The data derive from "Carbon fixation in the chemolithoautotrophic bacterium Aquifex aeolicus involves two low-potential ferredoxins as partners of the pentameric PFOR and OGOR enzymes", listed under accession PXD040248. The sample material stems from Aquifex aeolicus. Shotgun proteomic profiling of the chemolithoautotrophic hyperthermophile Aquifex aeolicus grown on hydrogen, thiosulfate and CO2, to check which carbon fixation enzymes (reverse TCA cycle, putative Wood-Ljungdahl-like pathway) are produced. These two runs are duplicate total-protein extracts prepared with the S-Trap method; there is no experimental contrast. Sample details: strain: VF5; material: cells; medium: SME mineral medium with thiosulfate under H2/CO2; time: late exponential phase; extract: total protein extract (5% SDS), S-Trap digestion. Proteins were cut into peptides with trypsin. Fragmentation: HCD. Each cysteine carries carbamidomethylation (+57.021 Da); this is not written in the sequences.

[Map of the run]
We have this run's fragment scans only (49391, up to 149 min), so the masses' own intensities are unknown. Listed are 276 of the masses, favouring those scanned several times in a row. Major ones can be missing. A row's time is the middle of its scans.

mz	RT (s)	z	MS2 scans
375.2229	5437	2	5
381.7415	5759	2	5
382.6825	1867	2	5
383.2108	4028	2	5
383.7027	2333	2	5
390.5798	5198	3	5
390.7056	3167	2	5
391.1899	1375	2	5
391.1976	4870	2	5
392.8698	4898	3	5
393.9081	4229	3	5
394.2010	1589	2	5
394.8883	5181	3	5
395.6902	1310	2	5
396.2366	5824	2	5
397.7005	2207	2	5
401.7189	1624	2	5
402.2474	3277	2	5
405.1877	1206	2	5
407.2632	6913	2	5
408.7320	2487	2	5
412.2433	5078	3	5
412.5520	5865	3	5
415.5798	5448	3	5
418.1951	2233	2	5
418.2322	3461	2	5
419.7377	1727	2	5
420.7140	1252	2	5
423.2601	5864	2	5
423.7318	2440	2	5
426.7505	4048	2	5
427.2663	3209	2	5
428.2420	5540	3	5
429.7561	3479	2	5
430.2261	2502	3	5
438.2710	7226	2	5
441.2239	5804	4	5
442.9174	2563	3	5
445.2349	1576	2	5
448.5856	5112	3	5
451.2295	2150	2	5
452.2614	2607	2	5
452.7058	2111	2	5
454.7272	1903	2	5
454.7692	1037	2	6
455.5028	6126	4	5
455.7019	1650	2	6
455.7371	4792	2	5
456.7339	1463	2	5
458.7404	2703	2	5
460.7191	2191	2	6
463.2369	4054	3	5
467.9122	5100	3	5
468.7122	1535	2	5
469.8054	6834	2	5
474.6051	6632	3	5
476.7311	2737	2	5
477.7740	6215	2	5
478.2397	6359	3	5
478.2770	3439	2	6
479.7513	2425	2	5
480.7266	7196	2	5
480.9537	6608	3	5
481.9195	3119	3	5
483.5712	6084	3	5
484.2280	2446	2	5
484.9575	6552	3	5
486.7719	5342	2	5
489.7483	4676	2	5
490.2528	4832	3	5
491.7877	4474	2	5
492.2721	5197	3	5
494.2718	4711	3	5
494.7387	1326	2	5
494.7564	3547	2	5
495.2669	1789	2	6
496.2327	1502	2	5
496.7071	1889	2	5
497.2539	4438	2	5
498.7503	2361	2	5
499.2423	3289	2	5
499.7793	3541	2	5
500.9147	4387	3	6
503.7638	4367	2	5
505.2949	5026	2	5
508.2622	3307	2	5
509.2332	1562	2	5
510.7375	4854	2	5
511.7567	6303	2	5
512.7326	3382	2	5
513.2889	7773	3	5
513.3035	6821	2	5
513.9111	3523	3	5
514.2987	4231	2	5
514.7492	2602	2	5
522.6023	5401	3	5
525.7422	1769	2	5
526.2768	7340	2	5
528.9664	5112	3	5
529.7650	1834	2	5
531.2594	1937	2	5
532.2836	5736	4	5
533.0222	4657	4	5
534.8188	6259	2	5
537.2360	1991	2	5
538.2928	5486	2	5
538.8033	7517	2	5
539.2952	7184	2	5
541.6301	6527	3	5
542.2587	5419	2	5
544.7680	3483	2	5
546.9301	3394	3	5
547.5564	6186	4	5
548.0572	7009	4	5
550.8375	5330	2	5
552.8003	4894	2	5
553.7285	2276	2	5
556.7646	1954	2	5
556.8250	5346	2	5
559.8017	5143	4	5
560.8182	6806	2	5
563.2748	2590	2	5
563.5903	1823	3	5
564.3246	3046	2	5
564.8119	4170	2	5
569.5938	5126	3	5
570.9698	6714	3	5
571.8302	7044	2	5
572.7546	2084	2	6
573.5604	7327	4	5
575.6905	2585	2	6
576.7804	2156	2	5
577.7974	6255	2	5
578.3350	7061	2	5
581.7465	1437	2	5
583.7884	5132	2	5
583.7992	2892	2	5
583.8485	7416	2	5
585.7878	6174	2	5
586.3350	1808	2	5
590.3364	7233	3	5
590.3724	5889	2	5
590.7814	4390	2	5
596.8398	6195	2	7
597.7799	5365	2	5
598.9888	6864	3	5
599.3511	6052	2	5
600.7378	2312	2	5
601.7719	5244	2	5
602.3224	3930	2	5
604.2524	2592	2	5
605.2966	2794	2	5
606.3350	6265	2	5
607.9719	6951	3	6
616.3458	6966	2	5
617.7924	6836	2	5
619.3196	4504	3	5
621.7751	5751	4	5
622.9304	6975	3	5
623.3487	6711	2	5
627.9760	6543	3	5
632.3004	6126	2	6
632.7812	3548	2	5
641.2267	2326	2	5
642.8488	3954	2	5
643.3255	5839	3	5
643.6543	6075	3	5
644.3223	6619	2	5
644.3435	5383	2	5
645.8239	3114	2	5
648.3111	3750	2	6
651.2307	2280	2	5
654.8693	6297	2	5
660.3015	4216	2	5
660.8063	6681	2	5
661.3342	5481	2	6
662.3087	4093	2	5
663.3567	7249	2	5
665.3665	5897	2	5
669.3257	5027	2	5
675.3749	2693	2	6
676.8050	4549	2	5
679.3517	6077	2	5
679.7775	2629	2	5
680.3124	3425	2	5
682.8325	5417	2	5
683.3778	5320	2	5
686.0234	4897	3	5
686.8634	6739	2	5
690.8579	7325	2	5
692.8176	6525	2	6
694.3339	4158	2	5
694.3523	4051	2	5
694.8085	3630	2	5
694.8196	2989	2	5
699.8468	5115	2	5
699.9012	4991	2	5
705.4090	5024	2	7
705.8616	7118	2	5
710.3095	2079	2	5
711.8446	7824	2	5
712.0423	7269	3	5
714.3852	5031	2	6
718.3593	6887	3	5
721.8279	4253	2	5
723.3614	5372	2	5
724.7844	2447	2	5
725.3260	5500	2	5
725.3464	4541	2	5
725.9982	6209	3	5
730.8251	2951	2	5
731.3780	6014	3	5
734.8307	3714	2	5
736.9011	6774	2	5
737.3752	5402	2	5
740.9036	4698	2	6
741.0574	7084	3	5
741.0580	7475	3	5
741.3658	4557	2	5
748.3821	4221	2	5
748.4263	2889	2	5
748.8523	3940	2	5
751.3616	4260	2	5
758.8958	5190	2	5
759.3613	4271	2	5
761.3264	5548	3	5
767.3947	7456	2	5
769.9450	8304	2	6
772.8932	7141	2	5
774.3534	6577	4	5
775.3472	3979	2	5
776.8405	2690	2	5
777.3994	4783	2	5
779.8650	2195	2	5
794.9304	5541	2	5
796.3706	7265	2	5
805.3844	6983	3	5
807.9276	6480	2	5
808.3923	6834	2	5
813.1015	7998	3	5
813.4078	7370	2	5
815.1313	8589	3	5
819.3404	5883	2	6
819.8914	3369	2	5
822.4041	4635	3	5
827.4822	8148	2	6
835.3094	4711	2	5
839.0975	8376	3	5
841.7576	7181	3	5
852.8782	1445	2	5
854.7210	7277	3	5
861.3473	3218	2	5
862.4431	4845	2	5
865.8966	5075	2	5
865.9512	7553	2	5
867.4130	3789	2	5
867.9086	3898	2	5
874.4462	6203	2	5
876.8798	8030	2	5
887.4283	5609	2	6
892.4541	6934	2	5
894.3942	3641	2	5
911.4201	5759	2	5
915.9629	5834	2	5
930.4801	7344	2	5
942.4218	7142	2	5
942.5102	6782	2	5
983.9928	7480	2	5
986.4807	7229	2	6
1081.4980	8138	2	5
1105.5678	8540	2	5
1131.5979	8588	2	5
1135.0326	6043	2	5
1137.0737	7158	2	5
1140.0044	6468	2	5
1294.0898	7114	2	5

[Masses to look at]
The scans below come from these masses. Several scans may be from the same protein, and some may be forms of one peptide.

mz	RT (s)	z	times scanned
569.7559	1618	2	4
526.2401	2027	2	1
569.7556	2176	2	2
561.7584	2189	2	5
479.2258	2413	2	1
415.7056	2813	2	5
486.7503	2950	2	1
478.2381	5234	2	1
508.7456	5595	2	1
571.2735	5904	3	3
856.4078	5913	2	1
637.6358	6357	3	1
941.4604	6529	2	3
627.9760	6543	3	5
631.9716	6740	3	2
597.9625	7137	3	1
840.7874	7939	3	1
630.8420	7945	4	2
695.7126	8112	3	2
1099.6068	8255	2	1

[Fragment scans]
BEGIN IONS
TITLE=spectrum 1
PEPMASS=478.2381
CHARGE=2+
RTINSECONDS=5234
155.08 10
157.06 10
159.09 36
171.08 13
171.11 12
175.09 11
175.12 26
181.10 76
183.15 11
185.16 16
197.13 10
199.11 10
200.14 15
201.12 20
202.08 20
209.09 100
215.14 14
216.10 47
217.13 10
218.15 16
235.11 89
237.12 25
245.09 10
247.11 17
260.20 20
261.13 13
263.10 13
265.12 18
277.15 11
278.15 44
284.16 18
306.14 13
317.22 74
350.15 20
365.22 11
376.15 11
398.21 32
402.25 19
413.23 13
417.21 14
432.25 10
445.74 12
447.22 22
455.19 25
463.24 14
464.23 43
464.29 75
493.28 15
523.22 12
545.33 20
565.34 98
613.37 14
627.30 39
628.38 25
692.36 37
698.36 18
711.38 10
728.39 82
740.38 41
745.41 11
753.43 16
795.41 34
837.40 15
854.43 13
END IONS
Annotation: 278.15 [y2 +MK], 464.23 [y3 +W], 627.30 [y4 +Y], 740.38 [y5 +L], 854.43 [y6 +N], 216.10 [b2 +TN], 261.13 [y2-NH3], 837.40 [y6-NH3], 159.09 [imm(W)]
Best hit: TNLYWMK - firm

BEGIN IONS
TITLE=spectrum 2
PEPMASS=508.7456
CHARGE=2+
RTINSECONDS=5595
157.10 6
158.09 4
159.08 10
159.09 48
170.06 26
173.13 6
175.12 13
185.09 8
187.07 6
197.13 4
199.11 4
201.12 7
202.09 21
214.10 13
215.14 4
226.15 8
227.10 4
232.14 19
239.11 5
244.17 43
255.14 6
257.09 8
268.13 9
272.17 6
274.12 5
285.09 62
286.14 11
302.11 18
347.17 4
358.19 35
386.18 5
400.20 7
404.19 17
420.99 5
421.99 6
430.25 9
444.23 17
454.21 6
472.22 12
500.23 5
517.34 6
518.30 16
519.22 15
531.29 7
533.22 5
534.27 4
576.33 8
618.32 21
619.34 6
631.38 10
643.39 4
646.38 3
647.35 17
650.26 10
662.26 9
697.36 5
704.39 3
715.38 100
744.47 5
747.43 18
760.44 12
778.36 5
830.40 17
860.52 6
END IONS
Annotation: 244.17 [y2 +PK], 430.25 [y3 +W], 531.29 [y4 +T], 618.32 [y5 +S], 715.38 [y6 +P], 358.19 [y6++], 830.40 [y7 +D], 302.11 [b2 +WD], 226.15 [y2-H2O], 697.36 [y6-H2O], 274.12 [a2], 500.23 [parent-NH3++], 268.13 [int PST-H2O], 286.14 [int PST], 472.22 [int PSTW], 159.09 [imm(W)]
Best hit: WDPSTWPK - firm

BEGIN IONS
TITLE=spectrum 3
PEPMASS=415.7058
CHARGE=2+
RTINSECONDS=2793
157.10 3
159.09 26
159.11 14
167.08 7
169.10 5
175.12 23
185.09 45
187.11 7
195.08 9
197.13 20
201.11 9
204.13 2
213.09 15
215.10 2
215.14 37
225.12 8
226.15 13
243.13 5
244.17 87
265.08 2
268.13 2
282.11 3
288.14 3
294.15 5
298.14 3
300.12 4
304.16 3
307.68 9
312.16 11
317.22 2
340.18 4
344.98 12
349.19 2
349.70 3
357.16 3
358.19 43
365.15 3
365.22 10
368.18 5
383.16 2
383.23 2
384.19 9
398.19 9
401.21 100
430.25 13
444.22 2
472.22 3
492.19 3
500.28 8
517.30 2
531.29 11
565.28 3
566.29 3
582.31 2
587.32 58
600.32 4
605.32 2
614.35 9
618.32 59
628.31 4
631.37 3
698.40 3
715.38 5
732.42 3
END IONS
Compared with scan 2, this peptide measures about 186.08 Da lighter. The peaks in common include that scan's y2, y3, y4, y5, y6 and y6++.
Annotation: 244.17 [y2 +PK], 430.25 [y3 +W], 531.29 [y4 +T], 618.32 [y5 +S], 715.38 [y6 +P], 358.19 [y6++], 213.09 [b2 +DP], 300.12 [b3 +S], 226.15 [y2-H2O], 600.32 [y5-H2O], 349.19 [y6-H2O++], 195.08 [b2-H2O], 282.11 [b3-H2O], 383.16 [b4-H2O], 185.09 [a2], 288.14 [int TW], 472.22 [int PSTW], 159.09 [imm(W)]
Best hit: DPSTWPK - firm

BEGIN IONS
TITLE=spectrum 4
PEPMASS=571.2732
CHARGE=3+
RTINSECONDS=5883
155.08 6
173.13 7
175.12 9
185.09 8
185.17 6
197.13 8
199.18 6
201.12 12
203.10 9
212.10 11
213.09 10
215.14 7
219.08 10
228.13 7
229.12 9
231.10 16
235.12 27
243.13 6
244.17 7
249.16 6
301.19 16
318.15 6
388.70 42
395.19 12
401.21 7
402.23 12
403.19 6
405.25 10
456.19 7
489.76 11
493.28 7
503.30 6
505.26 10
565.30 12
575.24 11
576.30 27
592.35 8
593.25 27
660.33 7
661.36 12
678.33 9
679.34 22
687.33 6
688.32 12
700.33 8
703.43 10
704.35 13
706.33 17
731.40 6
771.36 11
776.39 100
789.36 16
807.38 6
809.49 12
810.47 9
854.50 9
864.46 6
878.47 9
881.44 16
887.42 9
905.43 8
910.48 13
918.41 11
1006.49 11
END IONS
Annotation: 244.17 [y2 +PK], 301.19 [y3 +G], 402.23 [y4 +T], 565.30 [y5 +Y], 679.34 [y6 +N], 776.39 [y7 +P], 388.70 [y7++], 905.43 [y8 +E], 1006.49 [y9 +T], 235.12 [b2 +HP], 593.25 [b5 +WDG], 706.33 [b6 +I], 807.38 [b7 +T], 887.42 [y8-H2O], 403.19 [b3-H2O], 575.24 [b5-H2O], 688.32 [b6-H2O], 789.36 [b7-H2O], 395.19 [b7-H2O++], 918.41 [b8-H2O], 678.33 [a6], 155.08 [int GP], 197.13 [int IT-H2O], 203.10 [int TE-CO], 212.10 [int PN], 213.09 [int TE-H2O], 215.14 [int IT], 231.10 [int TE], 456.19 [int PWDG]
Best hit: HPWDGITEPNYTGPK - firm

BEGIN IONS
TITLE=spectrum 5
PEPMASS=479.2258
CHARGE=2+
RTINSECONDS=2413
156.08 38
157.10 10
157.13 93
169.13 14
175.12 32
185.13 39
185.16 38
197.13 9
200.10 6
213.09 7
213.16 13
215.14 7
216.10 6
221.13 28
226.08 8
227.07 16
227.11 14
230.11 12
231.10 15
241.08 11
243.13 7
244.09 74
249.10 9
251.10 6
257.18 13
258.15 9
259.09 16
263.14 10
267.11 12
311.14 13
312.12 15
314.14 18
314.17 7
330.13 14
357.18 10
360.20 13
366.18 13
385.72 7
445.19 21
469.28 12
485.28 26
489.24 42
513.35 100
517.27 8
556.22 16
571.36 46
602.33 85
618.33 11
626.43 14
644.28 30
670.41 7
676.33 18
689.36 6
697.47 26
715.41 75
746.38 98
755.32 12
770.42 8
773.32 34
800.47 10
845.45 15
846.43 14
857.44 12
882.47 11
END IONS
Annotation: 156.08 [y1 +H], 227.11 [y2 +A], 445.19 [y4 +MS], 644.28 [y6 +AQ], 773.32 [y7 +E], 185.13 [b2 +AL], 314.17 [b3 +E], 556.22 [y5-NH3], 755.32 [y7-H2O], 157.13 [a2]
Best hit: ALEAQMSAH - firm

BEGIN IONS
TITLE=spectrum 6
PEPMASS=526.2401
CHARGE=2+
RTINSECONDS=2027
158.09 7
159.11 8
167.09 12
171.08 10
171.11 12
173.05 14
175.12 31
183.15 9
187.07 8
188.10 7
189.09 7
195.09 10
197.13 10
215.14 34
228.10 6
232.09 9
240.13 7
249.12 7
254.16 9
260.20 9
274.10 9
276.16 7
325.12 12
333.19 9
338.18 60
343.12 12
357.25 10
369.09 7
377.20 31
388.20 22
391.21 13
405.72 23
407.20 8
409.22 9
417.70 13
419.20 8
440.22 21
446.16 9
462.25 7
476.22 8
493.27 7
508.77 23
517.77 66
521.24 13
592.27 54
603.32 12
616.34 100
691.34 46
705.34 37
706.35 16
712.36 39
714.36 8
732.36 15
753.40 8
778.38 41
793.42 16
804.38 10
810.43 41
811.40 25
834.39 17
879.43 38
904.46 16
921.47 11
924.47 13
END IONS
Annotation: 276.16 [y2 +EK], 407.20 [y3 +M], 521.24 [y4 +N], 592.27 [y5 +A], 691.34 [y6 +V], 778.38 [y7 +S], 879.43 [y8 +T], 440.22 [y8++], 173.05 [b2 +GD], 274.10 [b3 +T], 343.12 [b4-H2O]
Best hit: GDTSVANMEK - firm

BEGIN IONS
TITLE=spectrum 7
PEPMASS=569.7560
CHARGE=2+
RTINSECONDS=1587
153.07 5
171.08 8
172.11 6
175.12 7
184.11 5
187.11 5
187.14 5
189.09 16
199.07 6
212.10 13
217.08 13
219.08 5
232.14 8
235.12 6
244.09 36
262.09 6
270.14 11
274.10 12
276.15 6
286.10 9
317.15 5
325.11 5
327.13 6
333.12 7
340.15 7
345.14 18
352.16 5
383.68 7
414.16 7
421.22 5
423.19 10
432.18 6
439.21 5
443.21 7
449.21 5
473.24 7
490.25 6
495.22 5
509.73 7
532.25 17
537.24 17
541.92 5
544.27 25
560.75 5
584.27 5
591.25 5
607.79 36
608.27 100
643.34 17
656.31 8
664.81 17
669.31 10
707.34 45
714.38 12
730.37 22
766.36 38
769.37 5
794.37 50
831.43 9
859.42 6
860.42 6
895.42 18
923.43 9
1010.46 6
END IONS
Annotation: 276.15 [y2 +EK], 423.19 [y3 +M(ox)], 537.24 [y4 +N], 608.27 [y5 +A], 707.34 [y6 +V], 794.37 [y7 +S], 895.42 [y8 +T], 1010.46 [y9 +D], 244.09 [b3 +AGD], 345.14 [b4 +T], 432.18 [b5 +S], 544.27 [y5-CH4SO], 591.25 [y5-NH3], 643.34 [y6-CH4SO], 730.37 [y7-CH4SO], 831.43 [y8-CH4SO], 439.21 [y8-H2O++], 327.13 [b4-H2O], 414.16 [b5-H2O], 584.27 [b7-H2O], 317.15 [a4], 560.75 [parent-H2O++], 171.08 [int TS-H2O], 187.11 [int SV], 189.09 [int TS], 199.07 [int DT-H2O], 217.08 [int DT], 262.09 [int NM(ox)], 274.10 [int GDT], 333.12 [int ANM(ox)]
Best hit: AGDTSVANM(ox)EK - firm

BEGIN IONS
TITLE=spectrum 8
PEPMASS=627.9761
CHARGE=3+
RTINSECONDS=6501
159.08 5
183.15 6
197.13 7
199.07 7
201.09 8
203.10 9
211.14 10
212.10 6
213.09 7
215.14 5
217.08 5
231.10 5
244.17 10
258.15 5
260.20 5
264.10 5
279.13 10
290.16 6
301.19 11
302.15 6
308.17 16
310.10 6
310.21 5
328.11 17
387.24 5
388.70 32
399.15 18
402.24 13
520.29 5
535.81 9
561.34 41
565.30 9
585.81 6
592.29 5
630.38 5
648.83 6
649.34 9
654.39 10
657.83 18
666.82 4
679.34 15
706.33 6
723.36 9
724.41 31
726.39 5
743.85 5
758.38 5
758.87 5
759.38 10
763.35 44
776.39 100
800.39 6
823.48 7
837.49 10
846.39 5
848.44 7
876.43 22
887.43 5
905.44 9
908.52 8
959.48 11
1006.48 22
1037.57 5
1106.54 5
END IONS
Against scan 4, the neutral mass is about 170.11 Da heavier. Shared peaks include that scan's y3, y4, y5, y6, y7, y7++, y8 and y9. Moved by the same mass: scan 4's b5 to 763.35 (b7 here), b6 to 876.43 (b8 here).
Annotation: 244.17 [y2 +PK], 301.19 [y3 +G], 402.24 [y4 +T], 565.30 [y5 +Y], 679.34 [y6 +N], 776.39 [y7 +P], 388.70 [y7++], 905.44 [y8 +E], 1006.48 [y9 +T], 308.17 [b3 +GLH], 706.33 [b6 +PWD], 763.35 [b7 +G], 876.43 [b8 +I], 1106.54 [b10 +TE], 758.38 [y7-H2O], 887.43 [y8-H2O], 290.16 [b3-H2O], 959.48 [b9-H2O], 848.44 [a8], 159.08 [int TG], 197.13 [int IT-H2O], 203.10 [int TE-CO], 212.10 [int PN], 213.09 [int TE-H2O], 215.14 [int IT], 231.10 [int TE]
Best hit: GLHPWDGITEPNYTGPK - firm

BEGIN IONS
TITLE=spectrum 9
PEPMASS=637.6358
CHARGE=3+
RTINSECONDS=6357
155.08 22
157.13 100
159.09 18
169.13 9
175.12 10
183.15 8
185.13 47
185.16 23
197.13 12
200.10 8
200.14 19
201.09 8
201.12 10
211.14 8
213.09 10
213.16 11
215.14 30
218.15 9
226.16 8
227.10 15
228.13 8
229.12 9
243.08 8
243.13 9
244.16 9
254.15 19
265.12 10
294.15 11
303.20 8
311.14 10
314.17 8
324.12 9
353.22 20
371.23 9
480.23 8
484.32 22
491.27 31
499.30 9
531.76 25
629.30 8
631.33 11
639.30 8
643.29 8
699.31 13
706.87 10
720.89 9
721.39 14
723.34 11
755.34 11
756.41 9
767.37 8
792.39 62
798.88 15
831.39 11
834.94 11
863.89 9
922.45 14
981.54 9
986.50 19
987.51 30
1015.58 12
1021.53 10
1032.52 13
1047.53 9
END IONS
Annotation: 294.15 [y2 +M(ox)K], 480.23 [y3 +W], 643.29 [y4 +Y], 699.31 [y11++], 185.13 [b2 +AL], 314.17 [b3 +E], 157.13 [a2], 159.09 [imm(W)]
Best hit: ALEAQMSAHTNLYWM(ox)K picked at isotope +1 - fair

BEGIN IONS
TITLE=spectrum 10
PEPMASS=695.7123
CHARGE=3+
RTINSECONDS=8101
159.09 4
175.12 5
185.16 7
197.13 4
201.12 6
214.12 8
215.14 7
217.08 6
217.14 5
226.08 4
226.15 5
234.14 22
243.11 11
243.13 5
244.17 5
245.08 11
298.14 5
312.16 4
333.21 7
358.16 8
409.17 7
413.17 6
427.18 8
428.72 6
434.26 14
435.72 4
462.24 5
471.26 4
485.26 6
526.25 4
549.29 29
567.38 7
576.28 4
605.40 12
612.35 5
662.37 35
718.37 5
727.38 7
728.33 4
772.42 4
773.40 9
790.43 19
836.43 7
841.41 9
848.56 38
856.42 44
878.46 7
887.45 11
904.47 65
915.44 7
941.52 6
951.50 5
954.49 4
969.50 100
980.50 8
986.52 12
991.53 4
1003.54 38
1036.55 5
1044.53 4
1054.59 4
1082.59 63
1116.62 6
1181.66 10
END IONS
Annotation: 234.14 [y2 +SK], 333.21 [y3 +V], 434.26 [y4 +T], 549.29 [y5 +D], 662.37 [y6 +I], 790.43 [y7 +Q], 904.47 [y8 +N], 1003.54 [y9 +V], 1116.62 [y10 +I], 226.15 [b2 +KP], 612.35 [b5 +TWV], 727.38 [b6 +D], 856.42 [b7 +E], 428.72 [b7++], 969.50 [b8 +L], 485.26 [b8++], 1082.59 [b9 +I], 1181.66 [b10 +V], 772.42 [y7-H2O], 773.40 [y7-NH3], 887.45 [y8-NH3], 986.52 [y9-NH3], 951.50 [b8-H2O], 1054.59 [a9], 201.12 [int TV], 214.12 [int VN], 215.14 [int EL-CO], 217.08 [int DT], 243.11 [int NQ], 243.13 [int EL], 245.08 [int DE], 358.16 [int DEL], 159.09 [imm(W)]
Best hit: KPTWVDELIVNQIDTVSK - firm

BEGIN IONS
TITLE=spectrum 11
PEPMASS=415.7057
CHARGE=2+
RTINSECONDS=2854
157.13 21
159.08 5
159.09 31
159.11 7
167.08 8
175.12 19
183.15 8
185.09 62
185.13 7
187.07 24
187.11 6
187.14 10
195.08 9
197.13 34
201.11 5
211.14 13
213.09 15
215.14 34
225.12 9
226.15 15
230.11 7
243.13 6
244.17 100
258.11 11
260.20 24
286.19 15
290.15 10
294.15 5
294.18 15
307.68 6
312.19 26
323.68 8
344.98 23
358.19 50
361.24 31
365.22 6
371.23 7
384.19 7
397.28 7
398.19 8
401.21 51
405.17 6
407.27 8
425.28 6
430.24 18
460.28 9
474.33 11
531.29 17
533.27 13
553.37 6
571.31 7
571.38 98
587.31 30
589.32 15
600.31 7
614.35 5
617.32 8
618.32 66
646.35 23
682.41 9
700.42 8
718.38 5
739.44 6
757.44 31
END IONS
The same precursor as scan 3. The peaks in common include scan 3's b2, y2, y3, y4, y5 and y6++.
Annotation: 244.17 [y2 +PK], 430.24 [y3 +W], 531.29 [y4 +T], 618.32 [y5 +S], 358.19 [y6++ +P], 213.09 [b2 +DP], 226.15 [y2-H2O], 600.31 [y5-H2O], 195.08 [b2-H2O], 185.09 [a2], 159.09 [imm(W)]
Best hit: DPSTWPK - firm

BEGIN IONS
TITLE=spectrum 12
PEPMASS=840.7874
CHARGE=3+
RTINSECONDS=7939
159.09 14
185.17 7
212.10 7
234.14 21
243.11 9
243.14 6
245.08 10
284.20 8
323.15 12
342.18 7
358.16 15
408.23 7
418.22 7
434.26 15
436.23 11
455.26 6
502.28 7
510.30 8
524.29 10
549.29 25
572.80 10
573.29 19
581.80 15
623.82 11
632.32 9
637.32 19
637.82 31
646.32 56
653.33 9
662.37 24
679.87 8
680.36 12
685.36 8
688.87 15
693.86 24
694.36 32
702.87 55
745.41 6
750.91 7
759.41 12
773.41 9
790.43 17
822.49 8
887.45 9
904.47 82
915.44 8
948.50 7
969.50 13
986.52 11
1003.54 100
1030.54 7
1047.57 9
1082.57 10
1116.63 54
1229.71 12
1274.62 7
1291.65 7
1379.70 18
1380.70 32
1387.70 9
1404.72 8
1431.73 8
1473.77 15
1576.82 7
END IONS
Against scan 10, the neutral mass is about 435.23 Da heavier. Recurring here: that scan's y2, y4, y5, y6, y7, y8, y9 and y10. Moved by the same mass, divided by the ion's charge: that scan's b5 to 1047.57 (b9 here), b7 to 1291.65 (b11 here), b7++ to 646.32 (b11++ here), b8 to 1404.72 (b12 here), b8++ to 702.87 (b12++ here).
Annotation: 234.14 [y2 +SK], 434.26 [y4 +TV], 549.29 [y5 +D], 662.37 [y6 +I], 790.43 [y7 +Q], 904.47 [y8 +N], 1003.54 [y9 +V], 1116.63 [y10 +I], 1229.71 [y11 +L], 1473.77 [y13 +DE], 323.15 [b3 +QGH], 436.23 [b4 +I], 948.50 [b8], 1047.57 [b9 +V], 524.29 [b9++], 581.80 [b10++ +D], 1291.65 [b11 +E], 646.32 [b11++], 1404.72 [b12 +L], 702.87 [b12++], 759.41 [b13++ +I], 773.41 [y7-NH3], 887.45 [y8-NH3], 986.52 [y9-NH3], 418.22 [b4-H2O], 1030.54 [b9-NH3], 572.80 [b10-H2O++], 573.29 [b10-NH3++], 1274.62 [b11-NH3], 637.32 [b11-H2O++], 637.82 [b11-NH3++], 1387.70 [b12-NH3], 693.86 [b12-H2O++], 694.36 [b12-NH3++], 243.11 [int NQ], 243.14 [int EL], 245.08 [int DE], 342.18 [int VNQ], 455.26 [int IVNQ], 159.09 [imm(W)]
Best hit: QGHIKPTWVDELIVNQIDTVSK - firm

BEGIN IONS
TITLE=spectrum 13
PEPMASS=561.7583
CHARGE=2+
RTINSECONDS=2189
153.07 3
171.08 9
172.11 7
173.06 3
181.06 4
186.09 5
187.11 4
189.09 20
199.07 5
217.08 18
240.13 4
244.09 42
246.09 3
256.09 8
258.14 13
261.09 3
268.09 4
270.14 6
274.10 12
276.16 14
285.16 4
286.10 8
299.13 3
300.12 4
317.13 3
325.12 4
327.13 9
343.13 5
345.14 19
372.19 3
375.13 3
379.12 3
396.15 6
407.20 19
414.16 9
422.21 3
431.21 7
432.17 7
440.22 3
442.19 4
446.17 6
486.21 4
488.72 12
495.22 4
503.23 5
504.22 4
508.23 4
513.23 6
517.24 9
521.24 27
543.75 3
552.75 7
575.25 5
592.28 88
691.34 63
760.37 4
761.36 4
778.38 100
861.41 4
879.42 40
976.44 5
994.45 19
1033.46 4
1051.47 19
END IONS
Compared with scan 7, this peptide measures about 16.00 Da lighter. The peaks in common include that scan's b3, b4, b5 and y2. Moved by the same mass: that scan's y3 to 407.20, y4 to 521.24, y5 to 592.28, y6 to 691.34, y7 to 778.38.
Annotation: 276.16 [y2 +EK], 407.20 [y3 +M], 521.24 [y4 +N], 592.28 [y5 +A], 691.34 [y6 +V], 778.38 [y7 +S], 879.42 [y8 +T], 440.22 [y8++], 994.45 [y9 +D], 1051.47 [y10 +G], 244.09 [b3 +AGD], 345.14 [b4 +T], 432.17 [b5 +S], 258.14 [y2-H2O], 503.23 [y4-H2O], 504.22 [y4-NH3], 575.25 [y5-NH3], 760.37 [y7-H2O], 861.41 [y8-H2O], 431.21 [y8-H2O++], 976.44 [y9-H2O], 488.72 [y9-H2O++], 1033.46 [y10-H2O], 517.24 [y10-H2O++], 327.13 [b4-H2O], 414.16 [b5-H2O], 513.23 [b6-H2O], 552.75 [parent-H2O++], 171.08 [int TS-H2O], 173.06 [int GD], 186.09 [int AN], 187.11 [int SV], 189.09 [int TS], 199.07 [int DT-H2O], 217.08 [int DT], 246.09 [int NM], 256.09 [int GDT-H2O], 261.09 [int ME], 274.10 [int GDT], 285.16 [int VAN], 317.13 [int ANM], 372.19 [int SVAN], 375.13 [int NME], 446.17 [int ANME]
Best hit: AGDTSVANMEK - firm

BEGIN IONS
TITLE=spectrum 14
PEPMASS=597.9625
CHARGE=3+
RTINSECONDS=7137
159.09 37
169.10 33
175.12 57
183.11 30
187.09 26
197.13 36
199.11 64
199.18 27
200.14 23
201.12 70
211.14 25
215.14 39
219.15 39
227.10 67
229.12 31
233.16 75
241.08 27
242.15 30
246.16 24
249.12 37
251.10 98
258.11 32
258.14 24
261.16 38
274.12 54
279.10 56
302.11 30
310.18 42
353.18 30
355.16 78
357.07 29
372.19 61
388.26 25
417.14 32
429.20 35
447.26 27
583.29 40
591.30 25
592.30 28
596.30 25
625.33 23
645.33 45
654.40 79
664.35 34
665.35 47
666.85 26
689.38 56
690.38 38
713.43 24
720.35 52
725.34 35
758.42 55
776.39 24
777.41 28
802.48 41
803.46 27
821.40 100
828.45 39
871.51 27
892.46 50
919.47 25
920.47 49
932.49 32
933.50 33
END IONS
Annotation: 310.18 [y2 +YK], 583.29 [y4 +SW], 720.35 [y5 +H], 821.40 [y6 +T], 920.47 [y7 +V], 227.10 [b2 +PE], 355.16 [b3 +Q], 596.30 [b5 +IQ], 725.34 [b6 +E], 199.11 [a2], 159.09 [imm(W)]
Best hit: PEQIQEFVTHSWYK - firm

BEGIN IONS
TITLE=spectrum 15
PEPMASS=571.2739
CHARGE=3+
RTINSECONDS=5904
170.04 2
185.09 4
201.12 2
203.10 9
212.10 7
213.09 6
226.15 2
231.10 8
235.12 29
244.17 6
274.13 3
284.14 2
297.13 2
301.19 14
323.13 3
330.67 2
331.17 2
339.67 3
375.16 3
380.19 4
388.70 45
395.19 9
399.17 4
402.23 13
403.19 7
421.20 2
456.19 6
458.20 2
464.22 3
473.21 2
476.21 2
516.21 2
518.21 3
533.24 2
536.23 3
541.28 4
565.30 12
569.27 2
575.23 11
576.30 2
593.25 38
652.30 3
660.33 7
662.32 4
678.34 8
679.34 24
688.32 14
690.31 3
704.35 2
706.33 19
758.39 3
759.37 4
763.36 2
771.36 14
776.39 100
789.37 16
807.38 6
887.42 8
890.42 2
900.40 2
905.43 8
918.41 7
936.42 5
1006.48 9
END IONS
Same precursor as scan 4 and at about the same time. Recurring here: scan 4's y3, y4, y5, y6, y7, y7++, y8 and y9.
Annotation: 244.17 [y2 +PK], 301.19 [y3 +G], 402.23 [y4 +T], 565.30 [y5 +Y], 679.34 [y6 +N], 776.39 [y7 +P], 388.70 [y7++], 905.43 [y8 +E], 1006.48 [y9 +T], 235.12 [b2 +HP], 421.20 [b3 +W], 536.23 [b4 +D], 593.25 [b5 +G], 297.13 [b5++], 706.33 [b6 +I], 807.38 [b7 +T], 936.42 [b8 +E], 226.15 [y2-H2O], 662.32 [y6-NH3], 331.17 [y6-H2O++], 758.39 [y7-H2O], 759.37 [y7-NH3], 380.19 [y7-NH3++], 887.42 [y8-H2O], 403.19 [b3-H2O], 518.21 [b4-H2O], 575.23 [b5-H2O], 688.32 [b6-H2O], 789.37 [b7-H2O], 395.19 [b7-H2O++], 918.41 [b8-H2O], 678.34 [a6], 203.10 [int TE-CO], 212.10 [int PN], 213.09 [int TE-H2O], 231.10 [int TE], 284.14 [int PW], 375.16 [int PNY], 399.17 [int PWD], 456.19 [int PWDG], 476.21 [int PNYT], 533.24 [int PNYTG], 569.27 [int PWDGI]
Best hit: HPWDGITEPNYTGPK - firm

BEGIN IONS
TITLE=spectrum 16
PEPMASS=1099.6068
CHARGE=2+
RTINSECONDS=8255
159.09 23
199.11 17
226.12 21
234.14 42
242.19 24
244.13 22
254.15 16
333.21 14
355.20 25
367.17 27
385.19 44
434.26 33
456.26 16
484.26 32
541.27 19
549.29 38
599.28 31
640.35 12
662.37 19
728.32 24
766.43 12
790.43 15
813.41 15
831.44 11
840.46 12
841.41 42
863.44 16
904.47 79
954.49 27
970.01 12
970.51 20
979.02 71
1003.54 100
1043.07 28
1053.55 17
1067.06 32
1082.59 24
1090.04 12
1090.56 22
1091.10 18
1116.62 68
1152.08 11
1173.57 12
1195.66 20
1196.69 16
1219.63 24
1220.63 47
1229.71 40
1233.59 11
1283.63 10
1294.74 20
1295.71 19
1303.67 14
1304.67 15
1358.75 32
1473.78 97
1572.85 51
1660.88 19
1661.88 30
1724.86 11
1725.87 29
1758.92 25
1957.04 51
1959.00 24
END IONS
Compared with scan 10, this peptide measures about 113.08 Da heavier. Recurring here: that scan's y3, y4, y5, y6, y7, y8, y9 and y10. Moved by the same mass: that scan's b6 to 840.46 (b7 here), b8 to 1082.59 (b9 here), b9 to 1195.66 (b10 here), b10 to 1294.74 (b11 here).
Annotation: 234.14 [y2 +SK], 333.21 [y3 +V], 434.26 [y4 +T], 549.29 [y5 +D], 662.37 [y6 +I], 790.43 [y7 +Q], 904.47 [y8 +N], 1003.54 [y9 +V], 1116.62 [y10 +I], 1229.71 [y11 +L], 1358.75 [y12 +E], 1473.78 [y13 +D], 1572.85 [y14 +V], 1758.92 [y15 +W], 1957.04 [y17 +PT], 979.02 [y17++], 1043.07 [y18++ +K], 242.19 [b2 +IK], 840.46 [b7], 1082.59 [b9 +EL], 1195.66 [b10 +I], 1294.74 [b11 +V], 970.01 [y17-H2O++], 970.51 [y17-NH3++], 1091.10 [parent-NH3++], 199.11 [int PT], 367.17 [int PTW-H2O], 385.19 [int PTW], 484.26 [int PTWV], 599.28 [int PTWVD], 728.32 [int PTWVDE], 159.09 [imm(W)]
Best hit: IKPTWVDELIVNQIDTVSK - firm

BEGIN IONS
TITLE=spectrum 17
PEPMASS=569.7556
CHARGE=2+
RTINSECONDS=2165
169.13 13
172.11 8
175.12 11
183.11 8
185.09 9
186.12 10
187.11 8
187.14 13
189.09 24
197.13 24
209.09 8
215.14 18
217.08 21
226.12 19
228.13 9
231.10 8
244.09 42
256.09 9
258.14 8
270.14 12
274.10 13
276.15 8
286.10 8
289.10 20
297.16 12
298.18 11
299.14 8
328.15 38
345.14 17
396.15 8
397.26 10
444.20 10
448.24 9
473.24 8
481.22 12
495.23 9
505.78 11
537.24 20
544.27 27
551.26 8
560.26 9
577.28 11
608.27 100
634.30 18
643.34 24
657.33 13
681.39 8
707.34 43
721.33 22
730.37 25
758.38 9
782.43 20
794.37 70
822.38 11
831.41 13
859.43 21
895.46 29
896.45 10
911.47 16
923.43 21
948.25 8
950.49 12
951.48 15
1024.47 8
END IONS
The same precursor as scan 7, but 10 min later. Recurring here: scan 7's b3, b4, y2, y4, y5, y6 and y7.
Annotation: 276.15 [y2 +EK], 537.24 [y4 +NM(ox)], 608.27 [y5 +A], 707.34 [y6 +V], 794.37 [y7 +S], 244.09 [b3 +AGD], 345.14 [b4 +T], 258.14 [y2-H2O], 473.24 [y4-CH4SO], 544.27 [y5-CH4SO], 643.34 [y6-CH4SO], 730.37 [y7-CH4SO], 256.09 [int GDT-H2O], 274.10 [int GDT]
Best hit: AGDTSVANM(ox)EK - firm

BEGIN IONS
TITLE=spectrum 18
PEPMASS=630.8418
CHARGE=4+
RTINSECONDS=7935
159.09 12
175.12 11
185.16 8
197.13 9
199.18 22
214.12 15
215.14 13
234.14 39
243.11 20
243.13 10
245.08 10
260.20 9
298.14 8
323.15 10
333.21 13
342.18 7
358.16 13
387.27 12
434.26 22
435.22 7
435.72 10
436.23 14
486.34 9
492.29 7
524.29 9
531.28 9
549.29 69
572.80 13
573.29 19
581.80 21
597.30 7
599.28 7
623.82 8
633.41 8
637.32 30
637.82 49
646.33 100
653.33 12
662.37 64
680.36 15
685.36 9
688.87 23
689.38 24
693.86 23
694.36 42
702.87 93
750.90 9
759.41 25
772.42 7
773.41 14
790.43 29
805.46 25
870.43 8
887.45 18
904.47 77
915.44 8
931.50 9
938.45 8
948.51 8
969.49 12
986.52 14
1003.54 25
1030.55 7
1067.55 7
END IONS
Same neutral mass as scan 12, at another charge and at about the same time. Recurring here: that scan's b13++, y2, y4, y5, y6, y7, y8 and y9.
Annotation: 234.14 [y2 +SK], 333.21 [y3 +V], 434.26 [y4 +T], 549.29 [y5 +D], 662.37 [y6 +I], 790.43 [y7 +Q], 904.47 [y8 +N], 1003.54 [y9 +V], 323.15 [b3 +QGH], 436.23 [b4 +I], 948.51 [b8], 524.29 [b9++ +V], 581.80 [b10++ +D], 646.33 [b11++ +E], 702.87 [b12++ +L], 759.41 [b13++ +I], 531.28 [y5-H2O], 772.42 [y7-H2O], 773.41 [y7-NH3], 887.45 [y8-NH3], 1030.55 [b9-NH3], 572.80 [b10-H2O++], 573.29 [b10-NH3++], 637.32 [b11-H2O++], 637.82 [b11-NH3++], 693.86 [b12-H2O++], 694.36 [b12-NH3++], 750.90 [b13-NH3++], 214.12 [int VN], 215.14 [int EL-CO], 243.11 [int NQ], 243.13 [int EL], 245.08 [int DE], 342.18 [int VNQ], 358.16 [int DEL], 599.28 [int PTWVD], 159.09 [imm(W)]
Best hit: QGHIKPTWVDELIVNQIDTVSK - firm

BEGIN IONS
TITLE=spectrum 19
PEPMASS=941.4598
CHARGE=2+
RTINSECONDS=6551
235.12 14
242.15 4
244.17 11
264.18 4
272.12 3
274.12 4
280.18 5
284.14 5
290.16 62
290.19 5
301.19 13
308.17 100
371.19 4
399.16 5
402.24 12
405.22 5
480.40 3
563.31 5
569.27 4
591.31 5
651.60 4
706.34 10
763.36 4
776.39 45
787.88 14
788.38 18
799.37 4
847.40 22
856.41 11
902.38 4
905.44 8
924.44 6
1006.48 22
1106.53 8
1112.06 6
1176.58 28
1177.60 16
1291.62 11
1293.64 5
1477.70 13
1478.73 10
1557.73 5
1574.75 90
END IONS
Same neutral mass as scan 8, at another charge. Shared peaks include scan 8's b7, b10, y2, y3, y4, y7, y8 and y9.
Annotation: 244.17 [y2 +PK], 301.19 [y3 +G], 402.24 [y4 +T], 776.39 [y7 +PNY], 905.44 [y8 +E], 1006.48 [y9 +T], 1176.58 [y11 +GI], 1291.62 [y12 +D], 1477.70 [y13 +W], 1574.75 [y14 +P], 787.88 [y14++], 856.41 [y15++ +H], 308.17 [b3 +GLH], 405.22 [b4 +P], 591.31 [b5 +W], 706.34 [b6 +D], 763.36 [b7 +G], 1106.53 [b10 +ITE], 1557.73 [y14-NH3], 847.40 [y15-H2O++], 290.16 [b3-H2O], 280.18 [a3], 563.31 [a5], 235.12 [int HP], 284.14 [int PW], 569.27 [int PWDGI], 788.38 [y14++ isotope]
Best hit: GLHPWDGITEPNYTGPK - firm

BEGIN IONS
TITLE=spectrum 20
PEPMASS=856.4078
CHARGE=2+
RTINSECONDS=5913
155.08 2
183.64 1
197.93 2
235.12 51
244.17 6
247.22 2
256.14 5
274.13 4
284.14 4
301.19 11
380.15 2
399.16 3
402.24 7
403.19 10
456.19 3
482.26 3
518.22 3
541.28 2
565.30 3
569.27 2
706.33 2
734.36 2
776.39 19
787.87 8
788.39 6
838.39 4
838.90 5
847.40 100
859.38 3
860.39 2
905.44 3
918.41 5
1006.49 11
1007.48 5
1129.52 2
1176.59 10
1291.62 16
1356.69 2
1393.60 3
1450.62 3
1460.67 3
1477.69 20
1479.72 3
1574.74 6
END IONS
The same neutral mass as scan 15, at another charge and at about the same time. Recurring here: that scan's b6, y2, y3, y4, y5, y7, y8 and y9.
Annotation: 244.17 [y2 +PK], 301.19 [y3 +G], 402.24 [y4 +T], 565.30 [y5 +Y], 776.39 [y7 +PN], 905.44 [y8 +E], 1006.49 [y9 +T], 1176.59 [y11 +GI], 1291.62 [y12 +D], 1477.69 [y13 +W], 1574.74 [y14 +P], 787.87 [y14++], 235.12 [b2 +HP], 706.33 [b6], 1460.67 [y13-NH3], 403.19 [b3-H2O], 518.22 [b4-H2O], 918.41 [b8-H2O], 1129.52 [b10-H2O], 1393.60 [b12-H2O], 1450.62 [b13-H2O], 847.40 [parent-H2O++], 155.08 [int GP], 256.14 [int PW-CO], 284.14 [int PW], 399.16 [int PWD], 456.19 [int PWDG], 569.27 [int PWDGI]
Best hit: HPWDGITEPNYTGPK - firm

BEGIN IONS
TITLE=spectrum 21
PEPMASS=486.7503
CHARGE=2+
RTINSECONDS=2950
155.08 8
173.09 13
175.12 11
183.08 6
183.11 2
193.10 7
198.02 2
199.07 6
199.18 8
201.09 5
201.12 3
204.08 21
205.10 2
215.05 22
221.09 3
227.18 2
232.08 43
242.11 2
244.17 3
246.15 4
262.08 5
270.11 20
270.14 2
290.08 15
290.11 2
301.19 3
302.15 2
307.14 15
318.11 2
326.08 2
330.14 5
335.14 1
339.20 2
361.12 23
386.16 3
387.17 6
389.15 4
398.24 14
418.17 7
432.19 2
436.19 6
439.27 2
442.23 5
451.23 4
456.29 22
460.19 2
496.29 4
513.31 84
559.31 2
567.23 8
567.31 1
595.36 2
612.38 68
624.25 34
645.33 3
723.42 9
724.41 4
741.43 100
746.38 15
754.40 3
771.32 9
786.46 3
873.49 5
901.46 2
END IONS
Annotation: 175.12 [y1 +R], 246.15 [y2 +A], 456.29 [y4 +PL], 513.31 [y5 +G], 612.38 [y6 +V], 741.43 [y7 +E], 901.46 [y8 +C], 451.23 [y8++], 232.08 [b2 +AC], 361.12 [b3 +E], 460.19 [b4 +V], 439.27 [y4-NH3], 496.29 [y5-NH3], 595.36 [y6-NH3], 723.42 [y7-H2O], 442.23 [y8-H2O++], 204.08 [a2], 432.19 [a4], 155.08 [int GP], 262.08 [int CE-CO], 290.08 [int CE], 339.20 [int GPLA], 389.15 [int CEV]
Best hit: ACEVGPLAR - firm

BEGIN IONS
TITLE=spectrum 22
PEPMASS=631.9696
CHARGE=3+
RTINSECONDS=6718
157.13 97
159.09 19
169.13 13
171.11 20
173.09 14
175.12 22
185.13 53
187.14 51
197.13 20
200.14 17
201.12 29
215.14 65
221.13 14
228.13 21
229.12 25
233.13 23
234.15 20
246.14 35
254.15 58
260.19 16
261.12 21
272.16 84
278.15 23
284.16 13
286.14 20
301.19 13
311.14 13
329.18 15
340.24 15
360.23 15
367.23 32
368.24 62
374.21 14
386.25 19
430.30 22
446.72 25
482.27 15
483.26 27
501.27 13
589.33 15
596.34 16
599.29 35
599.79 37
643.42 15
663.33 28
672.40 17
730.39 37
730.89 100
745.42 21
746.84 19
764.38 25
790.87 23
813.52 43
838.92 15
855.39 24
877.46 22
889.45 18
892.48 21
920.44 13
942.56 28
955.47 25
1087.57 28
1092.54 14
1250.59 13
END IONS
Annotation: 278.15 [y2 +MK], 955.47 [y7], 1092.54 [y8 +H], 1250.59 [y10 +SA], 790.87 [y13++ +AQM], 855.39 [y14++ +E], 185.13 [b2 +AL], 261.12 [y2-NH3], 746.84 [y12-NH3++], 157.13 [a2], 159.09 [imm(W)]
Best hit: ALEAQMSAHTNLYWMK - good

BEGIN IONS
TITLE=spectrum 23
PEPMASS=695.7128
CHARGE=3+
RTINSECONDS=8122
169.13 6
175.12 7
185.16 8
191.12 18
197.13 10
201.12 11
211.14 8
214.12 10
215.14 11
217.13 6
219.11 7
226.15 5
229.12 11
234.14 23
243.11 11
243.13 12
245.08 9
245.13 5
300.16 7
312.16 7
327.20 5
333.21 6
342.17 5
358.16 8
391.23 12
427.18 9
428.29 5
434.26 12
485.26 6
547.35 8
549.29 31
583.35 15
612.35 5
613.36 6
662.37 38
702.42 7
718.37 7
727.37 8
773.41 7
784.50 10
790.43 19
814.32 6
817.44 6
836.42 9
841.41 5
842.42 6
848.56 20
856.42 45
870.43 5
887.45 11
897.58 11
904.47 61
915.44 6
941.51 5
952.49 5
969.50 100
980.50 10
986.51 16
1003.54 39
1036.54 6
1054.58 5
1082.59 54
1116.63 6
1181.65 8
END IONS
Same precursor as scan 10 and at about the same time. Recurring here: scan 10's y3, y4, y5, y6, y7, y8, y9 and y10.
Annotation: 234.14 [y2 +SK], 333.21 [y3 +V], 434.26 [y4 +T], 549.29 [y5 +D], 662.37 [y6 +I], 790.43 [y7 +Q], 904.47 [y8 +N], 1003.54 [y9 +V], 1116.63 [y10 +I], 226.15 [b2 +KP], 327.20 [b3 +T], 612.35 [b5 +WV], 727.37 [b6 +D], 856.42 [b7 +E], 969.50 [b8 +L], 485.26 [b8++], 1082.59 [b9 +I], 1181.65 [b10 +V], 773.41 [y7-NH3], 887.45 [y8-NH3], 986.51 [y9-NH3], 941.51 [a8], 201.12 [int TV], 214.12 [int VN], 215.14 [int EL-CO], 229.12 [int ID], 243.11 [int NQ], 243.13 [int EL], 245.08 [int DE], 342.17 [int VNQ], 358.16 [int DEL]
Best hit: KPTWVDELIVNQIDTVSK - firm

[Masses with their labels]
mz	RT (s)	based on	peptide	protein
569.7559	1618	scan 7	AGDTSVANM(ox)EK	mbhL1
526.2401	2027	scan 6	GDTSVANMEK	mbhL1
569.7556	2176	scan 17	AGDTSVANM(ox)EK	mbhL1
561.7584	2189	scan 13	AGDTSVANMEK	mbhL1
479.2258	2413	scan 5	ALEAQMSAH	mbhL1
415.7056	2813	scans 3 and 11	DPSTWPK	mbhL1
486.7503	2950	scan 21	ACEVGPLAR	mbhL1
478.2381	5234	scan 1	TNLYWMK	mbhL1
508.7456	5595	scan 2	WDPSTWPK	mbhL1
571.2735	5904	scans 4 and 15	HPWDGITEPNYTGPK	mbhL1
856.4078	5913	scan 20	HPWDGITEPNYTGPK	mbhL1
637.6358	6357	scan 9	ALEAQMSAHTNLYWM(ox)K picked at isotope +1 (uncertain)	mbhL1, if the peptide is right
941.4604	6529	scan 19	GLHPWDGITEPNYTGPK	mbhL1
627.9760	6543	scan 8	GLHPWDGITEPNYTGPK	mbhL1
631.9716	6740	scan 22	ALEAQMSAHTNLYWMK	mbhL1
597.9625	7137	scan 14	PEQIQEFVTHSWYK	mbhL1
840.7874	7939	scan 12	QGHIKPTWVDELIVNQIDTVSK	mbhL1
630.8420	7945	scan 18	QGHIKPTWVDELIVNQIDTVSK	mbhL1
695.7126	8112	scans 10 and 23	KPTWVDELIVNQIDTVSK	mbhL1
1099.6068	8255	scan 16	IKPTWVDELIVNQIDTVSK	mbhL1

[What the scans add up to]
- Scans 1, 2, 3, 4, 5, 6, 7, 8, 10, 11, 12, 13, 14, 15, 16, 17, 18, 19, 20, 21, 22 and 23: 14 peptides of Hydrogenase large subunit (mbhL1, O66895). These scans cover residues 363-376, 383-399, 427-435, 445-466, 487-502 and 510-528 of its 633 residues. Scan 9 may belong here too.